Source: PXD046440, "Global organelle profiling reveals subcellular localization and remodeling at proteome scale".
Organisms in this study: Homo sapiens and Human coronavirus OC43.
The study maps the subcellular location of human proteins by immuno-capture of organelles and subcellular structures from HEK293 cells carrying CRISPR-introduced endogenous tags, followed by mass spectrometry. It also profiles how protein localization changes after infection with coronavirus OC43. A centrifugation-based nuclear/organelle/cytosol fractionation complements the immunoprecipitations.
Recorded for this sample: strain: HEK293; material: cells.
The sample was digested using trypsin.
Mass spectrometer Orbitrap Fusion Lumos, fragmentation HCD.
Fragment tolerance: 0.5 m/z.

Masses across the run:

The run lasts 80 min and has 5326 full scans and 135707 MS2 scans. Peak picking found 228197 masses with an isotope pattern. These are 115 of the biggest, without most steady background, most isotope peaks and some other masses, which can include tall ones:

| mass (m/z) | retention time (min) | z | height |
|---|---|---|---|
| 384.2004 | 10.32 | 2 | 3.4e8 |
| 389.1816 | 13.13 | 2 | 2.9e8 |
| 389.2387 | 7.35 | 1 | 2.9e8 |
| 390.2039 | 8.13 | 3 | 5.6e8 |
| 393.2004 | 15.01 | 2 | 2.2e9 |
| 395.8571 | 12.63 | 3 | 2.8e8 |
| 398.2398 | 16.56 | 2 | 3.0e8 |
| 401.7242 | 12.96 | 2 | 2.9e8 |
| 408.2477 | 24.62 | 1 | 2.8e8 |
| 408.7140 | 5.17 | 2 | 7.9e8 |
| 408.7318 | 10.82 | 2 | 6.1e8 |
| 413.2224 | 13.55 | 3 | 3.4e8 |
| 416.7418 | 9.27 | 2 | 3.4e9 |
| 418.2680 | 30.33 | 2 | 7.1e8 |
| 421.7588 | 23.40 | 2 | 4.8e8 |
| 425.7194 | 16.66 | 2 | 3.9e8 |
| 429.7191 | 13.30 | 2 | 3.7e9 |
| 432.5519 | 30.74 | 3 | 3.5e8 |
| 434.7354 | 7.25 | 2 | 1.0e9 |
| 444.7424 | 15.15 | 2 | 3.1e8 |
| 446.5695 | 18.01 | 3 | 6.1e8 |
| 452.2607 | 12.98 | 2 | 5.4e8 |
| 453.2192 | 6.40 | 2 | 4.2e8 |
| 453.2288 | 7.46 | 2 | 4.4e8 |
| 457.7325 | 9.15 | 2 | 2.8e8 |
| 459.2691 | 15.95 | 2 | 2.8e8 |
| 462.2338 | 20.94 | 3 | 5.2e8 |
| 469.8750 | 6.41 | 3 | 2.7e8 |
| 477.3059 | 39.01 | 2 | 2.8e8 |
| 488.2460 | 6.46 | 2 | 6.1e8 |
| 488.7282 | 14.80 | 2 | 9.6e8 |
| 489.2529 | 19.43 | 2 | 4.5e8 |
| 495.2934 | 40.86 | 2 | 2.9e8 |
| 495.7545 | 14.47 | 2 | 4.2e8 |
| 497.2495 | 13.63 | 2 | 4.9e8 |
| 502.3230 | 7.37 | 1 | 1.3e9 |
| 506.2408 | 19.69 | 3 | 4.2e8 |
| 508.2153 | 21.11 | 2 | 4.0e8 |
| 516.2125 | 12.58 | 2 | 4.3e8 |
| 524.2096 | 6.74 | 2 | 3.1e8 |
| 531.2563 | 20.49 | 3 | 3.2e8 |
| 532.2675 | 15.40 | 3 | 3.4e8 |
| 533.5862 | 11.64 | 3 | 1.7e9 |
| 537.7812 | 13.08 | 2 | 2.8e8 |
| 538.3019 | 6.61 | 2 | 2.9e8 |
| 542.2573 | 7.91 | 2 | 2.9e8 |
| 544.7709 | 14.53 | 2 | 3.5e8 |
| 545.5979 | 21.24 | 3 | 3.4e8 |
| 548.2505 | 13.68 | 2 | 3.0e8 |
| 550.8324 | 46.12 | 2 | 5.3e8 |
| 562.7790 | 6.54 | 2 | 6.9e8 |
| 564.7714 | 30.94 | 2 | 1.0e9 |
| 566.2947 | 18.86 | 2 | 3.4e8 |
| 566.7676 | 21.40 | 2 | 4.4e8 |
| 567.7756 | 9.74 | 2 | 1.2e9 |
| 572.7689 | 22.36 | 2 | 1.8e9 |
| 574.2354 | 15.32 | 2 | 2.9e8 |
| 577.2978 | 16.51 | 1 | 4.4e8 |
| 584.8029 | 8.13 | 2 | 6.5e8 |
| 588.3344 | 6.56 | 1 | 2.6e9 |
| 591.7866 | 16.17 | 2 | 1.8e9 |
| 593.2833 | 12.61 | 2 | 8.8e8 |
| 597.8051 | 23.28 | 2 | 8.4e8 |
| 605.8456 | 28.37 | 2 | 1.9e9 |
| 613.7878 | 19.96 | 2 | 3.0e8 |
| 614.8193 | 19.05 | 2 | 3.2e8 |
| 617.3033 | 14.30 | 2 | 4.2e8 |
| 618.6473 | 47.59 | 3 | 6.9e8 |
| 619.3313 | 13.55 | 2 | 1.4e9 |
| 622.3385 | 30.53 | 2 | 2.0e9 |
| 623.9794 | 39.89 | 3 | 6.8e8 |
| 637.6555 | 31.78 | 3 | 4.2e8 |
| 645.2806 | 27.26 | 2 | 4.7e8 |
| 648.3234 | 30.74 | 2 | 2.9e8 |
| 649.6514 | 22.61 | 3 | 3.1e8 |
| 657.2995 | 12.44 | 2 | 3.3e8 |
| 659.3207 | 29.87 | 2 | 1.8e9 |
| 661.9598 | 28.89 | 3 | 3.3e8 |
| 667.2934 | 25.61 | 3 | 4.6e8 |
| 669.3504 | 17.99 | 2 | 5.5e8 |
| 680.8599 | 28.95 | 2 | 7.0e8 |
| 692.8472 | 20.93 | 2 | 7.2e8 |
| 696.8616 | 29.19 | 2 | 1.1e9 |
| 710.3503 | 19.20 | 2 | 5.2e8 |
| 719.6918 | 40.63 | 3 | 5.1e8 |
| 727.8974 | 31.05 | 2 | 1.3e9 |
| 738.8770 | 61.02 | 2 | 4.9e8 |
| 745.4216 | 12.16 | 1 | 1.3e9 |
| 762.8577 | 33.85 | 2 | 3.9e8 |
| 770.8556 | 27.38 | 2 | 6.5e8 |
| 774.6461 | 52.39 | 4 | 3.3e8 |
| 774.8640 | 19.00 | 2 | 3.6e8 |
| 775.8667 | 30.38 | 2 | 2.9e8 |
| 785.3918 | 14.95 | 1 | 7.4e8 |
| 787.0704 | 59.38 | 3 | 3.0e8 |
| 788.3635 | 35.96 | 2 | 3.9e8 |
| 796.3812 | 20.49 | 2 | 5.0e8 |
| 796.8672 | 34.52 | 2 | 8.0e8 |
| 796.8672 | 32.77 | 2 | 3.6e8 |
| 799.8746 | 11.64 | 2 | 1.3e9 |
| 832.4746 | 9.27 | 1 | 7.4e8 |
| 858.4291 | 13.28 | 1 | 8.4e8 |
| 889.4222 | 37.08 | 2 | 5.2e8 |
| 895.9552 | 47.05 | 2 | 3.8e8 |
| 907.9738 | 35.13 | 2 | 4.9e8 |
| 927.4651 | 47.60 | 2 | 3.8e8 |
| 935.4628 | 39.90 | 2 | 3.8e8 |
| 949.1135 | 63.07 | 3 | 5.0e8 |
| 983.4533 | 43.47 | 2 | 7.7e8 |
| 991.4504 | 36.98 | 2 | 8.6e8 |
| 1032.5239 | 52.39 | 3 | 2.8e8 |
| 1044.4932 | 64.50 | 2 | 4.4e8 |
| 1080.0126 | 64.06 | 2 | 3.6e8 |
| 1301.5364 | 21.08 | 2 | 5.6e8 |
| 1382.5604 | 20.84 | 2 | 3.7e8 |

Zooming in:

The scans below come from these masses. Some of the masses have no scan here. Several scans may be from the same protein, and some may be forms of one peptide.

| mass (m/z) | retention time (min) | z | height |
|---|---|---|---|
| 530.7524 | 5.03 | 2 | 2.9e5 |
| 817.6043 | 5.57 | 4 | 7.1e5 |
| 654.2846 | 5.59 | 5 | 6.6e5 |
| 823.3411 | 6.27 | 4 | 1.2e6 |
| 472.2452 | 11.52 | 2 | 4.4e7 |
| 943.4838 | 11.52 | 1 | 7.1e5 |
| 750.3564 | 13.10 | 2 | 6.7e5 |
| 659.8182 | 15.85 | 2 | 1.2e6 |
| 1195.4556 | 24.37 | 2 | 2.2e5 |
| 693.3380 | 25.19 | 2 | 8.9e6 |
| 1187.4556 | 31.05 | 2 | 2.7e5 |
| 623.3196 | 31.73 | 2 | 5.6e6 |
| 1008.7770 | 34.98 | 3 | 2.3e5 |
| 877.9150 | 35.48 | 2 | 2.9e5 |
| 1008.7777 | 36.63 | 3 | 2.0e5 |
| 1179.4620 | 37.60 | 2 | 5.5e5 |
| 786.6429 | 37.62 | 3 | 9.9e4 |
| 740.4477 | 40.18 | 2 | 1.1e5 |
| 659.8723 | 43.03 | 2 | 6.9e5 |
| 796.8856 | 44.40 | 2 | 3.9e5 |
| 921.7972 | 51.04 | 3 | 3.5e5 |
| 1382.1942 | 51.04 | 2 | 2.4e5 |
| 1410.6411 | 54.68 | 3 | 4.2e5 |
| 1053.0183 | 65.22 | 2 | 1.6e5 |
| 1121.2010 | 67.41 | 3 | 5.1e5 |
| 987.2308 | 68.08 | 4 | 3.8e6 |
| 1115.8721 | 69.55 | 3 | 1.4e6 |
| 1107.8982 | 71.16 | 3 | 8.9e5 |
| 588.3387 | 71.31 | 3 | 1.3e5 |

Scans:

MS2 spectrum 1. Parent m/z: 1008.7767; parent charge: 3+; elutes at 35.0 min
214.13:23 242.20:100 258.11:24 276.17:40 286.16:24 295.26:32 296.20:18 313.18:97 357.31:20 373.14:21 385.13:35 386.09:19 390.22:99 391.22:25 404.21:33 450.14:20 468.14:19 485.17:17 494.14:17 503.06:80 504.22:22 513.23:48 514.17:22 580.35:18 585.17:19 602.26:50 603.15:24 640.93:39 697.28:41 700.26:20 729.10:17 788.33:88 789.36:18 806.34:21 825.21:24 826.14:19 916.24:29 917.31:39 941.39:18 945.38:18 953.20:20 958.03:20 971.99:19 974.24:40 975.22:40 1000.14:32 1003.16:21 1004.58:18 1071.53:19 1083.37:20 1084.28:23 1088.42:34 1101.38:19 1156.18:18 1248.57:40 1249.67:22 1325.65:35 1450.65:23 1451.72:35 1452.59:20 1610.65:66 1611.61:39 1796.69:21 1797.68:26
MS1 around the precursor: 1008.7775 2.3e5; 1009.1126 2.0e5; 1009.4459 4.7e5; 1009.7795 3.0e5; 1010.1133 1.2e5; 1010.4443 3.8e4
Annotation: 214.13 -> a2+ | 242.20 -> b2+ | 258.11 -> y2-H2O+ | 276.17 -> y2+ | 313.18 -> b3+ | 373.14 -> y3-NH3+ | 390.22 -> y3+ | 391.22 -> y3+ iso1 | 450.14 -> b5-NH3+ | 485.17 -> y4-H2O+ | 503.06 -> y4+ | 504.22 -> y4+ iso1 | 580.35 -> b6-H2O+ | 585.17 -> y5-NH3+ | 602.26 -> y5+ | 603.15 -> y5+ iso1 | 697.28 -> b7+ | 788.33 -> y7+ | 789.36 -> y7+ iso1 | 825.21 -> b8+ | 917.31 -> y8+ | 974.24 -> y9+ | 1071.53 -> y10-NH3+ | 1083.37 -> b10-NH3+ | 1088.42 -> y10+ | 1248.57 -> y11+ | 1249.67 -> y11+ iso1 | 1450.65 -> y13+ | 1610.65 -> y14+ | 1611.61 -> y14+ iso1 | 1796.69 -> y16+ | 1797.68 -> y16+ iso1
Best candidate: QLAPGMVQQM[Oxidation]QSVC[Carbamidomethyl]SDC[Carbamidomethyl]NGEGEVINEK - 95%
Protein: DnaJ homolog subfamily A member 2 (DNAJA2, O60884)

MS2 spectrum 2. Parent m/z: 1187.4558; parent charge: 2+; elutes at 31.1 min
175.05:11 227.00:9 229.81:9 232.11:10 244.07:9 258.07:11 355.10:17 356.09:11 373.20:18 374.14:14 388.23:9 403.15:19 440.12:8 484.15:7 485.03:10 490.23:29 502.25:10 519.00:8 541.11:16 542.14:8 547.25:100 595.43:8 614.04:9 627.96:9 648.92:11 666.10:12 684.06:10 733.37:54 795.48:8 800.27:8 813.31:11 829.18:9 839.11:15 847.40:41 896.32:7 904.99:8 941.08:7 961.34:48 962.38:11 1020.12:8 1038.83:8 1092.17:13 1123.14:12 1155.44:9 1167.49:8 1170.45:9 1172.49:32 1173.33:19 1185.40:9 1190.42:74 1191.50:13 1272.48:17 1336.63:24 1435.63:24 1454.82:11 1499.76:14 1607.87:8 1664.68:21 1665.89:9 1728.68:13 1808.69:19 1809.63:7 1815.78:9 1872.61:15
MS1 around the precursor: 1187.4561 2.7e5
Annotation: 175.05 -> y1+ | 227.00 -> b2-H2O+ | 232.11 -> y2+ | 355.10 -> b3-H2O+ | 373.20 -> b3+ | 403.15 -> y4+ | 484.15 -> b4-H2O+ | 485.03 -> b4-NH3+ | 490.23 -> y5+ | 502.25 -> b4+ | 541.11 -> b5-H2O+ | 547.25 -> y6+ | 595.43 -> y11++ | 733.37 -> y7+ | 847.40 -> y8+ | 961.34 -> y9+ | 962.38 -> y9+ iso1 | 1020.12 -> b10-H2O+ | 1123.14 -> y21++ | 1167.49 -> b11-H2O+ | 1172.49 -> y11-NH3+ | 1173.33 -> y11-NH3+ iso1 | 1185.40 -> b11+ | 1336.63 -> y12+ | 1499.76 -> y13+ | 1728.68 -> y16+ | 1815.78 -> y17+ | 1872.61 -> y18+
Best candidate: EDQEGSGGDYM[Oxidation]PMNNWGSGNGR - 99%
Protein: Insulin receptor substrate 4 (IRS4, O14654)

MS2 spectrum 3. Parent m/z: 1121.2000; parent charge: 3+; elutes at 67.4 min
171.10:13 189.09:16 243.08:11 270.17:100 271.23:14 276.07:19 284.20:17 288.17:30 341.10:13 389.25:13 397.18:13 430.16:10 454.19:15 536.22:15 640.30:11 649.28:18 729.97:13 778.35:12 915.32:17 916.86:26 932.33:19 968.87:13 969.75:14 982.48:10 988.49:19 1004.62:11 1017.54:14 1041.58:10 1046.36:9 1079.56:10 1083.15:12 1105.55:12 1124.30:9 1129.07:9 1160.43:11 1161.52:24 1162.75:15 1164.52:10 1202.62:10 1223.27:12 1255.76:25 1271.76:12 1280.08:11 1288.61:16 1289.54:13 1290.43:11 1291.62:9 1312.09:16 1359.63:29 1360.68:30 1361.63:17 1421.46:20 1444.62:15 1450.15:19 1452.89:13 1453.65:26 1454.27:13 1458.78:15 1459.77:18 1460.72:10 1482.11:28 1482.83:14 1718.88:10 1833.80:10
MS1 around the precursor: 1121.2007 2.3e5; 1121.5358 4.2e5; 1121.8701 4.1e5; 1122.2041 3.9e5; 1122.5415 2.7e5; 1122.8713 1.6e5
Annotation: 171.10 -> b2-H2O+ | 189.09 -> b2+ | 270.17 -> b3-H2O+ | 276.07 -> y2+ | 288.17 -> b3+ | 389.25 -> y3+ | 536.22 -> y4+ | 649.28 -> y5+ | 729.97 -> y12++ | 778.35 -> y6+ | 915.32 -> y7+ | 916.86 -> y15++ | 968.87 -> y24+++ | 1046.36 -> y8+ | 1160.43 -> y9+ | 1161.52 -> y19++ | 1288.61 -> y10+ | 1289.54 -> y10+ iso1 | 1359.63 -> y11+ | 1360.68 -> y11+ iso1 | 1452.89 -> y24++ | 1458.78 -> y12+
Best candidate: STVIGPGELWM[Oxidation]QVDDC[Carbamidomethyl]VVAQNMHELFLEK - 99%
Protein: Insulin receptor substrate 4 (IRS4, O14654)

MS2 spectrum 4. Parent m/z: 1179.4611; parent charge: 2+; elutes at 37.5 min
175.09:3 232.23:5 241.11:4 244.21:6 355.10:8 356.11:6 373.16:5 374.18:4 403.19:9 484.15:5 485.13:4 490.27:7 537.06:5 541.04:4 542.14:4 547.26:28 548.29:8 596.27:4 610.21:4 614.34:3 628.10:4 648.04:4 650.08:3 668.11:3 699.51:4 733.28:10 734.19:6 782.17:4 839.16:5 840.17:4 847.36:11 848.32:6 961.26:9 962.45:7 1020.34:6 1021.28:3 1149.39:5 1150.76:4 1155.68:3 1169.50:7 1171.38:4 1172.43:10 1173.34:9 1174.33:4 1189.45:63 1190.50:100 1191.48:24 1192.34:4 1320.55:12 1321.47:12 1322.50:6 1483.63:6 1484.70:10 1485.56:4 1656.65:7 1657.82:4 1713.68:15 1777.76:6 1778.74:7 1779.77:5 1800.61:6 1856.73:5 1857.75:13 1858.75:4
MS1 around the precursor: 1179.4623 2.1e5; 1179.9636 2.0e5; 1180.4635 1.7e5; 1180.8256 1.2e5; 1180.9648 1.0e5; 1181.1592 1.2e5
Compared with scan 2, the neutral mass is about 15.99 Da lighter. Recurring here: scan 2's y1+, y2+, y4+, y5+, y6+, y7+, y8+ and y9+. Moved by the same mass: scan 2's b11+ to 1169.50, y12+ to 1320.55, y13+ to 1483.63, y18+ to 1856.73.
Annotation: 175.09 -> y1+ | 232.23 -> y2+ | 355.10 -> b3-H2O+ | 373.16 -> b3+ | 403.19 -> y4+ | 484.15 -> b4-H2O+ | 490.27 -> y5+ | 541.04 -> b5-H2O+ | 542.14 -> b5-NH3+ | 547.26 -> y6+ | 548.29 -> y6+ iso1 | 628.10 -> b6-H2O+ | 733.28 -> y7+ | 734.19 -> y7+ iso1 | 847.36 -> y8+ | 848.32 -> y8+ iso1 | 961.26 -> y9+ | 962.45 -> y9+ iso1 | 1020.34 -> b10-H2O+ | 1169.50 -> b11+ | 1172.43 -> y11-NH3+ | 1173.34 -> y11-NH3+ iso1 | 1189.45 -> y11+ | 1320.55 -> y12+ | 1321.47 -> y12+ iso1 | 1483.63 -> y13+ | 1856.73 -> y18+
Best candidate: EDQEGSGGDYMPMNNWGSGNGR - 99%
Protein: Insulin receptor substrate 4 (IRS4, O14654)

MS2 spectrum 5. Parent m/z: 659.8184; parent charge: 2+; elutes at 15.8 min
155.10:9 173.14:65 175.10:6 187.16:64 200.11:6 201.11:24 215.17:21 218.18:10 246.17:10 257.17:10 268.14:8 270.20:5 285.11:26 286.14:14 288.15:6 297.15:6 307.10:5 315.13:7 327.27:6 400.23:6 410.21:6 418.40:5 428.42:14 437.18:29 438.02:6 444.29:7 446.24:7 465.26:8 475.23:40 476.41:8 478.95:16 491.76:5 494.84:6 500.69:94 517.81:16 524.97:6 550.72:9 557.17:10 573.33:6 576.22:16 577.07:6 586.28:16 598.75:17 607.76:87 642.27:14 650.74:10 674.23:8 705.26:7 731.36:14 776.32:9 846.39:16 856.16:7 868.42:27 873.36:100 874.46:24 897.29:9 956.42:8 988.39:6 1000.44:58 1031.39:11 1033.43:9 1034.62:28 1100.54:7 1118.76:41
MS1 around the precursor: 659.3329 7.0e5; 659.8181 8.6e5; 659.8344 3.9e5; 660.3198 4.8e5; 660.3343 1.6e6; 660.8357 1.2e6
Annotation: 173.14 -> a2+ | 201.11 -> b2+ | 270.20 -> b3-H2O+ | 288.15 -> b3+ | 307.10 -> y2+ | 327.27 -> b4-H2O+ | 437.18 -> y8++ | 446.24 -> b5+ | 475.23 -> y4+ | 476.41 -> y4+ iso1 | 550.72 -> y11-H2O++ | 576.22 -> y5+ | 577.07 -> y5+ iso1 | 586.28 -> a7+ | 650.74 -> prec-H2O++ | 705.26 -> y6+ | 776.32 -> y7+ | 873.36 -> y8+ | 874.46 -> y8+ iso1 | 956.42 -> y9-H2O+ | 1031.39 -> y10+ | 1100.54 -> y11-H2O+
Best candidate: SISGTPAETPAC[Carbamidomethyl]K - 99%
Protein: Probable E3 ubiquitin-protein ligase HECTD4 (HECTD4, Q9Y4D8)

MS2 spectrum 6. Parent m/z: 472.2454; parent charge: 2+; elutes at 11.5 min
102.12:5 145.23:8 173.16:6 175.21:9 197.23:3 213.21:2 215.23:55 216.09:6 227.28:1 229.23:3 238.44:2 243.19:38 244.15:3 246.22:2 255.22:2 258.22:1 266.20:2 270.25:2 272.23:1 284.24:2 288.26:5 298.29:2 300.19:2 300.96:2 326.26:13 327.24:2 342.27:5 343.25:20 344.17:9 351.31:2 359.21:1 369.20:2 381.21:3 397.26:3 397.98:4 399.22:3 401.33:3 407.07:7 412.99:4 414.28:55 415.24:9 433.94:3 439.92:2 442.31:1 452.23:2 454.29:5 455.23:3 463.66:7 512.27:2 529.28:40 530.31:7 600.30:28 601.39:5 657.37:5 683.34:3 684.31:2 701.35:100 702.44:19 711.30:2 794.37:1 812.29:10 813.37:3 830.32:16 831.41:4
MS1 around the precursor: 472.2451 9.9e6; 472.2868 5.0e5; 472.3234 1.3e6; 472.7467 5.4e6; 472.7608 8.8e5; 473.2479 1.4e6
Annotation: 175.21 -> y1+ | 215.23 -> a2+ | 229.23 -> y2-NH3+ | 243.19 -> b2+ | 246.22 -> y2+ | 326.26 -> b3-H2O+ or y3-NH3+ | 343.25 -> y3+ | 344.17 -> b3+ | 414.28 -> y4+ | 415.24 -> b4+ | 529.28 -> y5+ | 530.31 -> b5+ | 600.30 -> y6+ | 683.34 -> y7-H2O+ | 701.35 -> y7+ | 702.44 -> y7+ iso1 | 830.32 -> y8+ | 831.41 -> y8+ iso1
Best candidate: LETADAPAR - 99%
Protein: Insulin receptor substrate 4 (IRS4, O14654)

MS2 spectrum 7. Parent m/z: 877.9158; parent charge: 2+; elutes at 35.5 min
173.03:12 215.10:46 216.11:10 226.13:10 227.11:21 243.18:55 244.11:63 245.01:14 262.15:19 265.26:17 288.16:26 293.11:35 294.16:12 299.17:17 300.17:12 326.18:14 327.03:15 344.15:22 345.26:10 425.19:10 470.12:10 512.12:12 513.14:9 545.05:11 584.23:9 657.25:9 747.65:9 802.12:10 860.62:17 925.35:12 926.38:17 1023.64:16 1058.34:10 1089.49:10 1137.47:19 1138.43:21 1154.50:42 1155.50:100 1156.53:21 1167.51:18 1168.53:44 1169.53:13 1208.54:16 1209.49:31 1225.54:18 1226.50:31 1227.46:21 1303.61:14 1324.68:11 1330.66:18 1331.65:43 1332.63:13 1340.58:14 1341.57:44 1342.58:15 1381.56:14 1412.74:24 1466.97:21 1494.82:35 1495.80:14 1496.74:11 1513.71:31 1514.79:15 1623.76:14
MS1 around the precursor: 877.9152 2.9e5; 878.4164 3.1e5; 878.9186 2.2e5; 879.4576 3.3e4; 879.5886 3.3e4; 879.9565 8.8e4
Relative to scan 6, this peptide measures about 811.34 Da heavier. The peaks in common include that scan's b2+ and b3+. Moved by the same mass: scan 6's y3+ to 1154.50 (y9+ here), y4+ to 1225.54 (y10+ here), y5+ to 1340.58 (y11+ here).
Annotation: 215.10 -> a2+ | 226.13 -> b2-NH3+ | 243.18 -> b2+ | 244.11 -> y2-H2O+ | 262.15 -> y2+ | 326.18 -> b3-H2O+ | 344.15 -> b3+ | 425.19 -> y3+ | 584.23 -> b6-NH3+ or b11++ | 925.35 -> b9+ | 1137.47 -> y9-NH3+ | 1154.50 -> y9+ | 1167.51 -> b11+ | 1208.54 -> y10-NH3+ | 1225.54 -> y10+ | 1330.66 -> b12+ | 1340.58 -> y11+ | 1623.76 -> y14-H2O+
Best candidate: LETADAPARLEYYEN - 99%
Protein: Insulin receptor substrate 4 (IRS4, O14654)

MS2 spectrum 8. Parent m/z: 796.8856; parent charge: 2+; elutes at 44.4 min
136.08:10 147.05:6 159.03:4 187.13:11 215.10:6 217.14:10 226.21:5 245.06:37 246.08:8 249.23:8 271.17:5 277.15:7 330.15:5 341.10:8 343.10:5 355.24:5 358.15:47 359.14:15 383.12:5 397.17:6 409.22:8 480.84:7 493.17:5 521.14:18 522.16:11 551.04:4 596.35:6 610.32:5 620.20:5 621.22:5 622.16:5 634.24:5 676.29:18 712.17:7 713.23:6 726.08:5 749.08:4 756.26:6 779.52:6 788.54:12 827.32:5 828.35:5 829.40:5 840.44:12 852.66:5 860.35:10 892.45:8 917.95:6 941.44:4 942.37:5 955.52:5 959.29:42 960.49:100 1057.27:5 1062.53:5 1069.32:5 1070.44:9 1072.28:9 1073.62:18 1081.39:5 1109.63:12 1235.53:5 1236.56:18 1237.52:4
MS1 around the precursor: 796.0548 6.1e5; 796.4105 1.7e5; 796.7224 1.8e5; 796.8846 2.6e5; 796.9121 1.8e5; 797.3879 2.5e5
Annotation: 136.08 -> immonium Y | 147.05 -> y1+ | 217.14 -> a2+ | 245.06 -> b2+ | 330.15 -> a3+ | 358.15 -> b3+ | 359.14 -> b3+ iso1 | 493.17 -> a4+ | 521.14 -> b4+ | 621.22 -> y5+ | 634.24 -> b5+ | 941.44 -> y8-H2O+ | 942.37 -> y8-NH3+ | 955.52 -> b8-NH3+ | 959.29 -> y8+ | 1072.28 -> y9+ | 1235.53 -> y10+
Best candidate: DEIYIPLQEEDTK - 99%
Protein: Probable E3 ubiquitin-protein ligase HECTD4 (HECTD4, Q9Y4D8)

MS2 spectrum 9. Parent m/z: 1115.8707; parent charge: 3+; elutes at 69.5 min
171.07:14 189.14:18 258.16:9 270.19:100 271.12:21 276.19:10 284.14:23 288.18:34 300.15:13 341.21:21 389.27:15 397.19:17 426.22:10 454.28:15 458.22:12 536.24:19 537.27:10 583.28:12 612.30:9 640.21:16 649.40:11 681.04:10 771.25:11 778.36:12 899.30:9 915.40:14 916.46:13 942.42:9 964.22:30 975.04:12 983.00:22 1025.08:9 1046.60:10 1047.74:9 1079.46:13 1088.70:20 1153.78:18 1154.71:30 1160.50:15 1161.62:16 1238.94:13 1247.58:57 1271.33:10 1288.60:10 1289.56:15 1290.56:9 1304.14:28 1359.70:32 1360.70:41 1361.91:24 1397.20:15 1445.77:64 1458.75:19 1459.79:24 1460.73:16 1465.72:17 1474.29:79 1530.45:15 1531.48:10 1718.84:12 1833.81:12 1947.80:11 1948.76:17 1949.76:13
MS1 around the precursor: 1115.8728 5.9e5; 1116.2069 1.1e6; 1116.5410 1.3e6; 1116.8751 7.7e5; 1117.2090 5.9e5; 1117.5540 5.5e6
Relative to scan 3, this peptide measures about 15.99 Da lighter. Shared peaks include scan 3's y5+, y6+, y7+, y8+, y9+, y10+, y11+ and y12+. Shifted by that mass, divided by the ion's charge: that scan's y19++ to 1153.78.
Annotation: 171.07 -> b2-H2O+ | 189.14 -> b2+ | 258.16 -> y2-H2O+ | 270.19 -> b3-H2O+ | 276.19 -> y2+ | 288.18 -> b3+ | 389.27 -> y3+ | 458.22 -> b5+ | 536.24 -> y4+ | 612.30 -> b7+ | 649.40 -> y5+ | 778.36 -> y6+ | 915.40 -> y7+ | 1046.60 -> y8+ | 1153.78 -> y19++ | 1160.50 -> y9+ | 1288.60 -> y10+ | 1359.70 -> y11+ | 1458.75 -> y12+ | 1947.80 -> y16+
Best candidate: STVIGPGELWMQVDDC[Carbamidomethyl]VVAQNMHELFLEK - 99%
Protein: Insulin receptor substrate 4 (IRS4, O14654)

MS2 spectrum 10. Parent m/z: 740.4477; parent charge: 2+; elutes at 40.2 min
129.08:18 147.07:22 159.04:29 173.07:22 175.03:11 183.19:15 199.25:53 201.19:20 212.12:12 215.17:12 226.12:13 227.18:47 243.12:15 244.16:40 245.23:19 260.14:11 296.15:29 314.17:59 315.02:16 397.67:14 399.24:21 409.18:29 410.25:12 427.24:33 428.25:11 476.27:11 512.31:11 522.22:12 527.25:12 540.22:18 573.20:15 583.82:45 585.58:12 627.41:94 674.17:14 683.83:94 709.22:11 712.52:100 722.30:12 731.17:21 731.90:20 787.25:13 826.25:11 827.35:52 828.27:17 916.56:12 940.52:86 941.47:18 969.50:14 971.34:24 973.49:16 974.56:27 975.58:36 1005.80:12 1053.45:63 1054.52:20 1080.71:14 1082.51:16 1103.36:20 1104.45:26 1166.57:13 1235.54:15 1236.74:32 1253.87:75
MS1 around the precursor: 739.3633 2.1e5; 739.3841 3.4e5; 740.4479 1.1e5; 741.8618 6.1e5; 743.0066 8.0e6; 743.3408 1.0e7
Annotation: 129.08 -> y1-H2O+ | 147.07 -> y1+ | 199.25 -> a2+ | 226.12 -> y2-H2O+ | 227.18 -> b2+ | 244.16 -> y2+ | 296.15 -> b3-H2O+ | 314.17 -> b3+ | 399.24 -> a4+ | 427.24 -> b4+ | 428.25 -> y4+ | 512.31 -> a5+ | 583.82 -> y10++ | 627.41 -> y11++ | 683.83 -> y12++ | 712.52 -> y6+ | 827.35 -> y7+ | 828.27 -> y7+ iso1 | 940.52 -> y8+ | 941.47 -> y8+ iso1 | 1053.45 -> y9+ | 1054.52 -> y9+ iso1 | 1166.57 -> y10+ | 1236.74 -> b11+ | 1253.87 -> y11+
Best candidate: LLSLLLDQRPSPK - 99%
Protein: Probable E3 ubiquitin-protein ligase HECTD4 (HECTD4, Q9Y4D8)

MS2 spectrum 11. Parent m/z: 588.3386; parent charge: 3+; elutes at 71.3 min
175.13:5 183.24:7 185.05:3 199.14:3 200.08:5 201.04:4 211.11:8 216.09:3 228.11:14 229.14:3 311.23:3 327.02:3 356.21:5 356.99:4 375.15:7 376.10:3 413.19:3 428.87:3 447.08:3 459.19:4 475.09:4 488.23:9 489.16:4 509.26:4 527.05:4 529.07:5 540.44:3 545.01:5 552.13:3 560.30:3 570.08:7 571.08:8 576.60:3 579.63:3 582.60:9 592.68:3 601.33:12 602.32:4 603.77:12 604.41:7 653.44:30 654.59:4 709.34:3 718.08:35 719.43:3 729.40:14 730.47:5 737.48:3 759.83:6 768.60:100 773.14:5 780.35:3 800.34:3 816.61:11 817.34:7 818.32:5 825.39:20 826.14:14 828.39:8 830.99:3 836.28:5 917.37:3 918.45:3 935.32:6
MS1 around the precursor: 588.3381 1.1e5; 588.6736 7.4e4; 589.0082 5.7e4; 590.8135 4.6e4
Annotation: 175.13 -> y1+ | 200.08 -> a2+ | 228.11 -> b2+ | 375.15 -> y3+ | 488.23 -> y4+ | 489.16 -> y4+ iso1 | 582.60 -> prec-H2O+++ | 601.33 -> y5+ | 602.32 -> y5+ iso1 | 718.08 -> y13++ | 729.40 -> y6+ | 730.47 -> y6+ iso1 | 768.60 -> y14++ | 816.61 -> y15-H2O++ | 825.39 -> y15++ | 828.39 -> y7+ | 836.28 -> b8+ | 917.37 -> b9-H2O+ | 935.32 -> b9+
Best candidate: LNTEVASVVVQLLSIR plus a sodium ion in place of a proton (+21.982 Da), site not determined - 90%
Protein: Insulin receptor substrate 4 (IRS4, O14654)

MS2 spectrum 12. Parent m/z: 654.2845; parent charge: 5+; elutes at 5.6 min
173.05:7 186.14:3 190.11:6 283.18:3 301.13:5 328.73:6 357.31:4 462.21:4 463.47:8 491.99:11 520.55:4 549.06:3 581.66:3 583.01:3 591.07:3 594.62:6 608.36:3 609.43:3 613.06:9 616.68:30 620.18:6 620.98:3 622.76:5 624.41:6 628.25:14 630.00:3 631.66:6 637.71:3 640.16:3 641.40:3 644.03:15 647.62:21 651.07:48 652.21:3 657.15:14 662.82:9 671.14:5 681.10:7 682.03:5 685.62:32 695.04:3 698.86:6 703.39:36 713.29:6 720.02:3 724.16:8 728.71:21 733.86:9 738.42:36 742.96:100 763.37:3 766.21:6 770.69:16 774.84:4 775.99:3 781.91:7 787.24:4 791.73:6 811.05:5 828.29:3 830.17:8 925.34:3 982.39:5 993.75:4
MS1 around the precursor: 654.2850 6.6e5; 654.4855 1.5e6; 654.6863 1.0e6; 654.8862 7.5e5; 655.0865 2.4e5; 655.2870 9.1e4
Annotation: 173.05 -> b2+ | 186.14 -> y2-H2O+ | 283.18 -> b3-H2O+ | 462.21 -> y6+ | 463.47 -> b11++ | 491.99 -> b12++ or y11++ | 613.06 -> b15++ or y14++ | 644.03 -> b23+++ or b8+ | 651.07 -> prec-H2O^5 | 828.29 -> y9+ | 925.34 -> b11+
Best candidate: DGQGTAGGHGSGGGQRPGGGHGSGGGQGPGDGH[Carbamidomethyl]GSGGGK - 15%; alternatively DGQGTAGGH[Carbamidomethyl]GSGGGQRPGGGHGSGGGQGPGDGHGSGGGK - 10%; alternatively DGQGTAGGHGSGGGQRPGGGH[Carbamidomethyl]GSGGGQGPGDGHGSGGGK - 10%
Protein: Insulin receptor substrate 4 (IRS4, O14654), if the peptide is right

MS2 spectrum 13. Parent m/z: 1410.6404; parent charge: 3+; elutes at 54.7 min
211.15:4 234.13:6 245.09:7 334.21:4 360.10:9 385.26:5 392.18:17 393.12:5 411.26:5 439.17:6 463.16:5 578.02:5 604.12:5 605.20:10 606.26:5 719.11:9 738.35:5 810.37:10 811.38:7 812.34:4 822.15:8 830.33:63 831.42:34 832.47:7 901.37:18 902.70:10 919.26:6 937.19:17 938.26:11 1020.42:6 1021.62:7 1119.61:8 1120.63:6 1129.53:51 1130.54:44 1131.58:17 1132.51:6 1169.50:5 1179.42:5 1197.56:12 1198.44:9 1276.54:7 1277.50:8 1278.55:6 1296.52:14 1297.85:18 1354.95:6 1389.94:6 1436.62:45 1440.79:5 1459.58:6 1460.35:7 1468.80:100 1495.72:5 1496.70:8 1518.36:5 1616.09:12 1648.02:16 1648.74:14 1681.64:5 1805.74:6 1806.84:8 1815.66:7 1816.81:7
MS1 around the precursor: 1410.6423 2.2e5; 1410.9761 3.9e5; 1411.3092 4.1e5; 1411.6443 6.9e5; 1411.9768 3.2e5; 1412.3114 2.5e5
Annotation: 234.13 -> y2+ | 334.21 -> b3+ | 392.18 -> y4+ | 393.12 -> y4+ iso1 | 463.16 -> b4+ | 578.02 -> b5+ | 605.20 -> y6+ | 606.26 -> y6+ iso1 | 822.15 -> b7+ | 830.33 -> y8+ | 831.42 -> y8+ iso1 | 901.37 -> y9+ | 902.70 -> y26+++ | 919.26 -> b8-H2O+ | 937.19 -> b8+ | 938.26 -> b8+ iso1 | 1129.53 -> y11+ | 1130.54 -> y11+ iso1 | 1179.42 -> b10-H2O+ | 1276.54 -> y12+ | 1296.52 -> b11+ | 1468.80 -> b27-H2O++ | 1815.66 -> y17+ | 1816.81 -> y17+ iso1
Best candidate: AFDEDEDDPYVPMRPGVATPLVSSSDYM[Oxidation]PMAPQNVSASK - 85%
Protein: Insulin receptor substrate 4 (IRS4, O14654)

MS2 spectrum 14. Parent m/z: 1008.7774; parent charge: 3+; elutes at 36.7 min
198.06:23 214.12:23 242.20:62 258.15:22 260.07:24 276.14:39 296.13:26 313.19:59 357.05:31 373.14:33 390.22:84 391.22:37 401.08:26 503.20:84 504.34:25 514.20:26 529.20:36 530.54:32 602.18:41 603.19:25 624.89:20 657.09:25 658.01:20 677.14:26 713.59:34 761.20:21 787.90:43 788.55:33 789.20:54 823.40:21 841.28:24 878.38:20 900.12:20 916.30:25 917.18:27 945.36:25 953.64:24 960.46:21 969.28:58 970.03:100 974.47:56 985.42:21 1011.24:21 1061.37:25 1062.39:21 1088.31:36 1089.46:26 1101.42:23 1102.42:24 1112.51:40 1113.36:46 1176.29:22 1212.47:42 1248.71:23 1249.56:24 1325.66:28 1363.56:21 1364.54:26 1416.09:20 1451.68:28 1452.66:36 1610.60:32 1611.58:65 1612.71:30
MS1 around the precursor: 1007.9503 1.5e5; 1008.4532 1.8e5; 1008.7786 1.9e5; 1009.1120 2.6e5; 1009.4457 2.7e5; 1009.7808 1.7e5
Same precursor as scan 1, but 2 min later. A modification may sit on another residue here, which would move the fragments between the two sites. Recurring here: scan 1's y3+, y4+, y5+, y7+, y9+, y10+, y11+ and y14+.
Annotation: 214.12 -> a2+ | 242.20 -> b2+ | 258.15 -> y2-H2O+ | 276.14 -> y2+ | 296.13 -> b3-NH3+ | 313.19 -> b3+ | 390.22 -> y3+ | 503.20 -> y4+ | 504.34 -> y4+ iso1 | 602.18 -> y5+ | 624.89 -> y11++ | 713.59 -> b7+ | 787.90 -> b14++ | 788.55 -> y7+ | 823.40 -> b8-H2O+ | 841.28 -> b8+ | 969.28 -> b17++ or b9+ | 974.47 -> y9+ | 1088.31 -> y10+ | 1089.46 -> y10+ iso1 | 1212.47 -> b22++ | 1248.71 -> y11+ | 1363.56 -> y12+ | 1610.60 -> y14+
Best candidate: QLAPGM[Oxidation]VQQMQSVC[Carbamidomethyl]SDC[Carbamidomethyl]NGEGEVINEK - 98%
Protein: DnaJ homolog subfamily A member 2 (DNAJA2, O60884)

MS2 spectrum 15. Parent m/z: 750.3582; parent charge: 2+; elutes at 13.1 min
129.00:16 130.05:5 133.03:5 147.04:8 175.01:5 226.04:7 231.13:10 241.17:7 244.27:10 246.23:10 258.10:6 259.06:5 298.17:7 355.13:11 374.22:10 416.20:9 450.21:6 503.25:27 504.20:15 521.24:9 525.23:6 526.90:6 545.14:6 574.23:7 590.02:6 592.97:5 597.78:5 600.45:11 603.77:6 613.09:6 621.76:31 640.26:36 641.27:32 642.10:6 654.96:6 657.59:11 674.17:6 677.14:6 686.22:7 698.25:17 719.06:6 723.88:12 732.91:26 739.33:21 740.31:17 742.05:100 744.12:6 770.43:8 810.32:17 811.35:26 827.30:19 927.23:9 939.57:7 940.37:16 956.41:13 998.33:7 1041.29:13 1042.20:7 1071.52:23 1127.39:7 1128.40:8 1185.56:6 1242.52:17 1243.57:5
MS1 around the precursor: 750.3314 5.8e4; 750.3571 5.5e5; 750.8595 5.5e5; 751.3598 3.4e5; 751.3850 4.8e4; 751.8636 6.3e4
Annotation: 175.01 -> y1+ | 231.13 -> a2+ | 241.17 -> b2-H2O+ | 246.23 -> y2+ | 298.17 -> b3-H2O+ | 355.13 -> b4-H2O+ | 416.20 -> y4+ | 503.25 -> y5+ | 521.24 -> y10++ | 592.97 -> y12++ | 621.76 -> y13++ | 640.26 -> y6+ | 739.33 -> y7+ | 810.32 -> y8+ | 939.57 -> y9+ | 1127.39 -> y11+
Best candidate: EEGGSTEAVHSGLAR - 99%
Protein: Probable E3 ubiquitin-protein ligase HECTD4 (HECTD4, Q9Y4D8)

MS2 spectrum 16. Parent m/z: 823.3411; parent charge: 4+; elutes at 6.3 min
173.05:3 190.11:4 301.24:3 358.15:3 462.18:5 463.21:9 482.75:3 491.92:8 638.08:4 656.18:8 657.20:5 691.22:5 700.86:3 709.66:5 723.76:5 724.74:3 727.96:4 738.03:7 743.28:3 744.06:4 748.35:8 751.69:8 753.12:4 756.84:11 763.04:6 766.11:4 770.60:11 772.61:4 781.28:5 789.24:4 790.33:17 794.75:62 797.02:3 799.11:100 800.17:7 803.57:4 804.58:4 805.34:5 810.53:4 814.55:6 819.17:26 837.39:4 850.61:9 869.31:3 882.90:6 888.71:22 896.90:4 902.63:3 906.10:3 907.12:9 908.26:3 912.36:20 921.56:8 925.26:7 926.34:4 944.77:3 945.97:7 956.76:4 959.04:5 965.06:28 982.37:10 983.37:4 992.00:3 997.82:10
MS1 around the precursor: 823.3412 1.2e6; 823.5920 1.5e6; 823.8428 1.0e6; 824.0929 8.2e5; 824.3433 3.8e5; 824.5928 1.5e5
Annotation: nothing assigned
Best candidate: unassigned

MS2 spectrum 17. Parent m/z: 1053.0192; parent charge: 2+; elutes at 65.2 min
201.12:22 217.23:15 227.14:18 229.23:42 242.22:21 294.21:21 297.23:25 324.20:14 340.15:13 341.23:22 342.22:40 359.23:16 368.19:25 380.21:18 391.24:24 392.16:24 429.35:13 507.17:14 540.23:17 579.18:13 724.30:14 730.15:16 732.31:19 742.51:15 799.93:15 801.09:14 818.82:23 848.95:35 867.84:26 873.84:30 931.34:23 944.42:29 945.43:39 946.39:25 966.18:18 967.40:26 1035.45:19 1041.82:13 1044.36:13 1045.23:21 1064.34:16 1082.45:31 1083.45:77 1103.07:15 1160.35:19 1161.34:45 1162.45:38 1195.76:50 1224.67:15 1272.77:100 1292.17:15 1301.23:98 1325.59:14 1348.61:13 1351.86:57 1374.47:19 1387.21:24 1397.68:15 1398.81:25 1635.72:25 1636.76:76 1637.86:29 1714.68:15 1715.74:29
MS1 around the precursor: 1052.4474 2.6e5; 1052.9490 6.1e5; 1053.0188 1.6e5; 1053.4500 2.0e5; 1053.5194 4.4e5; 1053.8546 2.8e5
Annotation: 201.12 -> a2+ | 229.23 -> b2+ | 242.22 -> y2-H2O+ | 324.20 -> b3-H2O+ | 341.23 -> y3-H2O+ | 342.22 -> b3+ | 359.23 -> y3+ | 1064.34 -> y9+ | 1635.72 -> y14+
Best candidate: EVIQPDVMEEMVVSC[Carbamidomethyl]VIK - 90%
Protein: Probable E3 ubiquitin-protein ligase HECTD4 (HECTD4, Q9Y4D8)

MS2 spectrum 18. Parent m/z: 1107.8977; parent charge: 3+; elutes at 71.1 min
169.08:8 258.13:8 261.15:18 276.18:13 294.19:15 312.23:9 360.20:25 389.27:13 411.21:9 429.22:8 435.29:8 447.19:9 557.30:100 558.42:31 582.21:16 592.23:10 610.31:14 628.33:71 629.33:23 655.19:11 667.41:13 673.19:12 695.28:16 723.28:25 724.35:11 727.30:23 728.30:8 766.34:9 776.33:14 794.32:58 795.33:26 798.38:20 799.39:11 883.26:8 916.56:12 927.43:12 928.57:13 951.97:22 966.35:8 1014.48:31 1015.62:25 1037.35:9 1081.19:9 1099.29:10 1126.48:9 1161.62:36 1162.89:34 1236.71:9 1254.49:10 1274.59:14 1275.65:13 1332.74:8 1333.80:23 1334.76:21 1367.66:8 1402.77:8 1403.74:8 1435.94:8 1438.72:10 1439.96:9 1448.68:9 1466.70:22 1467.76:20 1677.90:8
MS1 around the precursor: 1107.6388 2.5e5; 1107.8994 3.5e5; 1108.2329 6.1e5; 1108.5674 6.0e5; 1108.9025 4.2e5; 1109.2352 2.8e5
Annotation: 258.13 -> y2-H2O+ | 261.15 -> b2+ | 276.18 -> y2+ | 360.20 -> b3+ | 389.27 -> y3+ | 429.22 -> b4-H2O+ | 447.19 -> b4+ | 557.30 -> y5+ | 558.42 -> y5+ iso1 | 582.21 -> a5+ | 592.23 -> b5-H2O+ | 610.31 -> b5+ | 628.33 -> y6+ | 629.33 -> y6+ iso1 | 695.28 -> a6+ | 723.28 -> b6+ | 724.35 -> b6+ iso1 | 727.30 -> y7+ | 728.30 -> y7+ iso1 | 766.34 -> a7+ | 776.33 -> b7-H2O+ | 794.32 -> b7+ | 795.33 -> b7+ iso1 | 798.38 -> y8+ | 799.39 -> y8+ iso1 | 927.43 -> y9+ | 928.57 -> y18++ | 1014.48 -> y10+ | 1015.62 -> y10+ iso1 | 1081.19 -> b20++ | 1161.62 -> y11+ | 1236.71 -> b11+ | 1274.59 -> y12+ | 1275.65 -> y12+ iso1 | 1402.77 -> y13+ | 1403.74 -> y13+ iso1 | 1438.72 -> y27++ or a13+ | 1448.68 -> b13-H2O+ | 1466.70 -> b13+ | 1467.76 -> b13+ iso1
Best candidate: PYVSYLAPESEETPLTAAQLFSEAVAPAIEK - 99%
Protein: Large ribosomal subunit protein mL41 (MRPL41, Q8IXM3)

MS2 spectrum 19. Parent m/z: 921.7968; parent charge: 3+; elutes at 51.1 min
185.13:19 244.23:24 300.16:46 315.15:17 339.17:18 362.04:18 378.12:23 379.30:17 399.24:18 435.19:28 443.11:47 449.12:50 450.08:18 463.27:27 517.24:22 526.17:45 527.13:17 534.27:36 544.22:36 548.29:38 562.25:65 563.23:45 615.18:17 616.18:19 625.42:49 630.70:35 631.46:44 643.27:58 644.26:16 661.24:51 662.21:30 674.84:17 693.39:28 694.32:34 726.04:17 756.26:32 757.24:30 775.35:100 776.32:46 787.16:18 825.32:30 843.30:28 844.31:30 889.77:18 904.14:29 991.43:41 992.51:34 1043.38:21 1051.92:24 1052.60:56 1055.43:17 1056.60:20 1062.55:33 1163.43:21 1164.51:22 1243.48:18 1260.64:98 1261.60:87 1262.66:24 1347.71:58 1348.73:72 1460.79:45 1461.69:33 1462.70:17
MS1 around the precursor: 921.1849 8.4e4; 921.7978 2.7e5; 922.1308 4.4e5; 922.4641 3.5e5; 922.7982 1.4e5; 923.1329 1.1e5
Annotation: 185.13 -> b2+ | 300.16 -> b3+ | 435.19 -> a4+ | 463.27 -> b4+ | 544.22 -> b5-H2O+ | 562.25 -> b5+ | 643.27 -> b6-H2O+ | 644.26 -> b6-H2O+ iso1 | 661.24 -> b6+ | 674.84 -> y13++ | 775.35 -> y7+ | 776.32 -> y7+ iso1 | 991.43 -> y9+ | 1051.92 -> y20++ | 1062.55 -> y10+ | 1163.43 -> y11+ | 1243.48 -> y12-NH3+ | 1260.64 -> y12+ | 1261.60 -> y12+ iso1 | 1347.71 -> y13+ | 1460.79 -> y14+ | 1461.69 -> y14+ iso1
Best candidate: LADYVVPGC[Carbamidomethyl]QTVLSPTASEPDTTLTK - 99%
Protein: Probable E3 ubiquitin-protein ligase HECTD4 (HECTD4, Q9Y4D8)

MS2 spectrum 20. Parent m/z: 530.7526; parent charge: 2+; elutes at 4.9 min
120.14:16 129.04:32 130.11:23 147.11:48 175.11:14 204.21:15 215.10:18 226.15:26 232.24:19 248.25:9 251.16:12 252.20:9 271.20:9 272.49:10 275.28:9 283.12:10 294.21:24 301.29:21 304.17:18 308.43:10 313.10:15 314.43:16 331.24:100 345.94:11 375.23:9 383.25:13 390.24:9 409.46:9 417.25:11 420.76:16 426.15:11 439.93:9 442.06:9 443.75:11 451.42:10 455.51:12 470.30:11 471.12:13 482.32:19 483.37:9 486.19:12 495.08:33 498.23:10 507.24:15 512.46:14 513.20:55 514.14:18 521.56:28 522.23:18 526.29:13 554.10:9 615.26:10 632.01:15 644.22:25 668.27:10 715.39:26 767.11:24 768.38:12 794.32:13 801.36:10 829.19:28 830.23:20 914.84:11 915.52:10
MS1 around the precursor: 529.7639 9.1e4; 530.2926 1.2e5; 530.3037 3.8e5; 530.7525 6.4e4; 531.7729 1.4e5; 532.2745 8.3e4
Annotation: 120.14 -> immonium F | 129.04 -> y1-H2O+ | 147.11 -> y1+ | 204.21 -> a2+ | 232.24 -> b2+ | 294.21 -> y2+ | 345.94 -> b3+ | 417.25 -> b4+ | 495.08 -> y9++ | 507.24 -> y5+ | 554.10 -> b5+ | 644.22 -> y6+ | 668.27 -> b7+ | 715.39 -> y7+
Best candidate: AC[Carbamidomethyl]NAHGGVFK - 99%
Protein: Probable E3 ubiquitin-protein ligase HECTD4 (HECTD4, Q9Y4D8)

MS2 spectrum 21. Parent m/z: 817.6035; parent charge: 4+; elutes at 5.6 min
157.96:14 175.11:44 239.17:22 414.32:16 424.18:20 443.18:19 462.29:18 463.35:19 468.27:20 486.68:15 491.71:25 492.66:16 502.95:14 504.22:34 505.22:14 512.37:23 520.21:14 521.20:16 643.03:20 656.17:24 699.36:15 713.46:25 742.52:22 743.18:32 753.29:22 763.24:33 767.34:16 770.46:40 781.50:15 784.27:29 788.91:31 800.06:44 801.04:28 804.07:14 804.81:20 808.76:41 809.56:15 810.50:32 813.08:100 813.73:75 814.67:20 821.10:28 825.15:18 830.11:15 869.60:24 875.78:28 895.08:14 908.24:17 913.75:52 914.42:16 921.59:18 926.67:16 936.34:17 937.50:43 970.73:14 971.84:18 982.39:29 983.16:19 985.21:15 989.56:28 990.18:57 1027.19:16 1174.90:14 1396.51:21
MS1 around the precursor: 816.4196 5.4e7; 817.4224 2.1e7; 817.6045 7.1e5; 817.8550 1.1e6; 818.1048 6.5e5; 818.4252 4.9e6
Annotation: 443.18 -> y10++ | 462.29 -> y6+ | 463.35 -> b11++ | 491.71 -> b12++ or y11++ | 520.21 -> b13++ or y12++ | 656.17 -> y7+ | 713.46 -> y8+ or y17++ | 753.29 -> a9+ | 781.50 -> b9+ | 810.50 -> y19++ | 813.08 -> prec-H2O++++ | 825.15 -> b20++ | 908.24 -> b11-NH3+ | 913.75 -> y33+++ | 937.50 -> y34+++ | 982.39 -> y11+ or b12+ | 990.18 -> y36+++
Best candidate: DGQGTAGGHGSGGGQRPGGGHGSGGGQGPGDGH[Carbamidomethyl]GSGGGK - 10%; alternatively DGQGTAGGHGSGGGQRPGGGH[Carbamidomethyl]GSGGGQGPGDGHGSGGGK - 10%; alternatively DGQGTAGGH[Carbamidomethyl]GSGGGQRPGGGHGSGGGQGPGDGHGSGGGK - 5%
Protein: Insulin receptor substrate 4 (IRS4, O14654), if the peptide is right

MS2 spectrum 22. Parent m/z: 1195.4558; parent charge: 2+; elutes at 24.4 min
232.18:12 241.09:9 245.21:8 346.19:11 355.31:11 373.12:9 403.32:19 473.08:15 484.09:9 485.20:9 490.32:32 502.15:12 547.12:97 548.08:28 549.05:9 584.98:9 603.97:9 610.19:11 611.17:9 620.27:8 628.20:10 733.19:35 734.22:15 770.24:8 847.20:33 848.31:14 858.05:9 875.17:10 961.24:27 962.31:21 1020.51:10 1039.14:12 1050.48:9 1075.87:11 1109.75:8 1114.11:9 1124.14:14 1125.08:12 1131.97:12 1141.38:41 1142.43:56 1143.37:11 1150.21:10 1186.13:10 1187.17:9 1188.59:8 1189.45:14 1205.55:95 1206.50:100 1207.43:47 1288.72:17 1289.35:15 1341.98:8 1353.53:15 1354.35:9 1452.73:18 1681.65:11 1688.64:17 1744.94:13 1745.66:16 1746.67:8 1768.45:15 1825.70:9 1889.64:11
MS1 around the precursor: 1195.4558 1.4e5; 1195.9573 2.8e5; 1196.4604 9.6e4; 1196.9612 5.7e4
Relative to scan 2, this peptide measures about 16.00 Da heavier. The peaks in common include scan 2's b4+, y2+, y4+, y5+, y6+, y7+, y8+ and y9+.
Annotation: 232.18 -> y2+ | 346.19 -> y3+ | 373.12 -> b3+ | 403.32 -> y4+ | 473.08 -> y5-NH3+ | 484.09 -> b4-H2O+ | 490.32 -> y5+ | 502.15 -> b4+ | 547.12 -> y6+ | 548.08 -> y6+ iso1 | 628.20 -> b6-H2O+ | 733.19 -> y7+ | 734.22 -> y7+ iso1 | 847.20 -> y8+ | 848.31 -> y8+ iso1 | 858.05 -> b9-NH3+ | 875.17 -> b9+ | 961.24 -> y9+ | 962.31 -> y9+ iso1 | 1205.55 -> y11+
Best candidate: EDQEGSGGDYM[Oxidation]PM[Oxidation]NNWGSGNGR - 99%
Protein: Insulin receptor substrate 4 (IRS4, O14654)

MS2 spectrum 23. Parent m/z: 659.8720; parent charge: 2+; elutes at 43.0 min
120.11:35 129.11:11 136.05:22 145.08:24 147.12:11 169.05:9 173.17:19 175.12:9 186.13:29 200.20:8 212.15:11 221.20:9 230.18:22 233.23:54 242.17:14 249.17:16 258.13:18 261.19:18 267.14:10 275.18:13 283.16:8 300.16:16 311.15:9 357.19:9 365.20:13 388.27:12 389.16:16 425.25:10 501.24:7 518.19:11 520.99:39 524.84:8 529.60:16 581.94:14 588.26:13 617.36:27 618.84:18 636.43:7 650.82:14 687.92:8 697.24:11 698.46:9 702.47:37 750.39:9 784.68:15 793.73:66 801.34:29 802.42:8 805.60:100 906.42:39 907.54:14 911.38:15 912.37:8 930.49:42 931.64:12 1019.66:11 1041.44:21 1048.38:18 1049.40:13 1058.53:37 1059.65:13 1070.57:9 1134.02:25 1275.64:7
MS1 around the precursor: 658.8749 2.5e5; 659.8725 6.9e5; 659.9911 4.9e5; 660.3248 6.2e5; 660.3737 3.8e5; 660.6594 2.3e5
Annotation: 129.11 -> y1-H2O+ | 147.12 -> y1+ | 233.23 -> a2+ | 258.13 -> y2-NH3+ | 261.19 -> b2+ | 275.18 -> y2+ | 388.27 -> y3+ | 389.16 -> b3+ | 518.19 -> b4+ | 520.99 -> y9-H2O++ | 588.26 -> y5+ | 617.36 -> b5+ | 650.82 -> prec-H2O++ | 702.47 -> y6+ | 801.34 -> b7-NH3+ or y7+ | 930.49 -> y8+ | 931.64 -> y8+ iso1 | 1058.53 -> y9+ | 1059.65 -> y9+ iso1
Best candidate: FLQEVNSLIQK - 99%
Protein: Probable E3 ubiquitin-protein ligase HECTD4 (HECTD4, Q9Y4D8)

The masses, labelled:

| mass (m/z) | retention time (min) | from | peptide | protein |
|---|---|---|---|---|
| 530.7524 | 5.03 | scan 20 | AC[Carbamidomethyl]NAHGGVFK | HECTD4 |
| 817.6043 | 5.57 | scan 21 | DGQGTAGGHGSGGGQRPGGGHGSGGGQGPGDGH[Carbamidomethyl]GSGGGK (only a guess) | IRS4, if the peptide is right |
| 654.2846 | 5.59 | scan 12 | DGQGTAGGHGSGGGQRPGGGHGSGGGQGPGDGH[Carbamidomethyl]GSGGGK (only a guess) | IRS4, if the peptide is right |
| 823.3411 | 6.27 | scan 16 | unassigned | - |
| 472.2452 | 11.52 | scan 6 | LETADAPAR | IRS4 |
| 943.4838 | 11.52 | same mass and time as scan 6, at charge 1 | LETADAPAR | IRS4 |
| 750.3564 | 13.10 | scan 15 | EEGGSTEAVHSGLAR | HECTD4 |
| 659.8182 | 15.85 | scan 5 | SISGTPAETPAC[Carbamidomethyl]K | HECTD4 |
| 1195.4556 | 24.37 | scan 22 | EDQEGSGGDYM[Oxidation]PM[Oxidation]NNWGSGNGR | IRS4 |
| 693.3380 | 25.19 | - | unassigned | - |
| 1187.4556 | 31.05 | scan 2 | EDQEGSGGDYM[Oxidation]PMNNWGSGNGR | IRS4 |
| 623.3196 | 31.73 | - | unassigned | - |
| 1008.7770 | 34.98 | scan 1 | QLAPGMVQQM[Oxidation]QSVC[Carbamidomethyl]SDC[Carbamidomethyl]NGEGEVINEK | DNAJA2 |
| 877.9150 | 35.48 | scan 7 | LETADAPARLEYYEN | IRS4 |
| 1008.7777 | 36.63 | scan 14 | QLAPGM[Oxidation]VQQMQSVC[Carbamidomethyl]SDC[Carbamidomethyl]NGEGEVINEK | DNAJA2 |
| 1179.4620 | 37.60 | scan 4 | EDQEGSGGDYMPMNNWGSGNGR | IRS4 |
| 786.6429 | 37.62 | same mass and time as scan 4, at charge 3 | EDQEGSGGDYMPMNNWGSGNGR | IRS4 |
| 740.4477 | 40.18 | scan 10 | LLSLLLDQRPSPK | HECTD4 |
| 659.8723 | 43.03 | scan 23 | FLQEVNSLIQK | HECTD4 |
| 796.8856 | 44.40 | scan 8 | DEIYIPLQEEDTK | HECTD4 |
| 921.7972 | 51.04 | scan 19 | LADYVVPGC[Carbamidomethyl]QTVLSPTASEPDTTLTK | HECTD4 |
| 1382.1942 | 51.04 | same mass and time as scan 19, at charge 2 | LADYVVPGC[Carbamidomethyl]QTVLSPTASEPDTTLTK | HECTD4 |
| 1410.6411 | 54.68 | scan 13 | AFDEDEDDPYVPMRPGVATPLVSSSDYM[Oxidation]PMAPQNVSASK | IRS4 |
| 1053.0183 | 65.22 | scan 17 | EVIQPDVMEEMVVSC[Carbamidomethyl]VIK | HECTD4 |
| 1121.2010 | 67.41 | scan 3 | STVIGPGELWM[Oxidation]QVDDC[Carbamidomethyl]VVAQNMHELFLEK | IRS4 |
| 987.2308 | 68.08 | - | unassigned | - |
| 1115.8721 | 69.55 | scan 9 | STVIGPGELWMQVDDC[Carbamidomethyl]VVAQNMHELFLEK | IRS4 |
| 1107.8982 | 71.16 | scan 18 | PYVSYLAPESEETPLTAAQLFSEAVAPAIEK | MRPL41 |
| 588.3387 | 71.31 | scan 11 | LNTEVASVVVQLLSIR with a sodium ion in place of a proton (+21.982 Da); the site is not settled | IRS4 |

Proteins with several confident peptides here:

- Scans 2, 3, 4, 6, 7, 9, 11, 13 and 22: 6 peptides of Insulin receptor substrate 4 (IRS4, O14654). These scans cover residues 100-114, 268-283, 299-327, 478-499 and 691-729 of its 1257 residues. Scans 12 and 21 may belong here too.
- Scans 5, 8, 10, 15, 17, 19, 20 and 23: 8 peptides of Probable E3 ubiquitin-protein ligase HECTD4 (HECTD4, Q9Y4D8). These scans cover residues 896-913, 1027-1037, 1073-1085, 1340-1354, 1410-1422, 1480-1505 and 2998-3020 of its 3996 residues.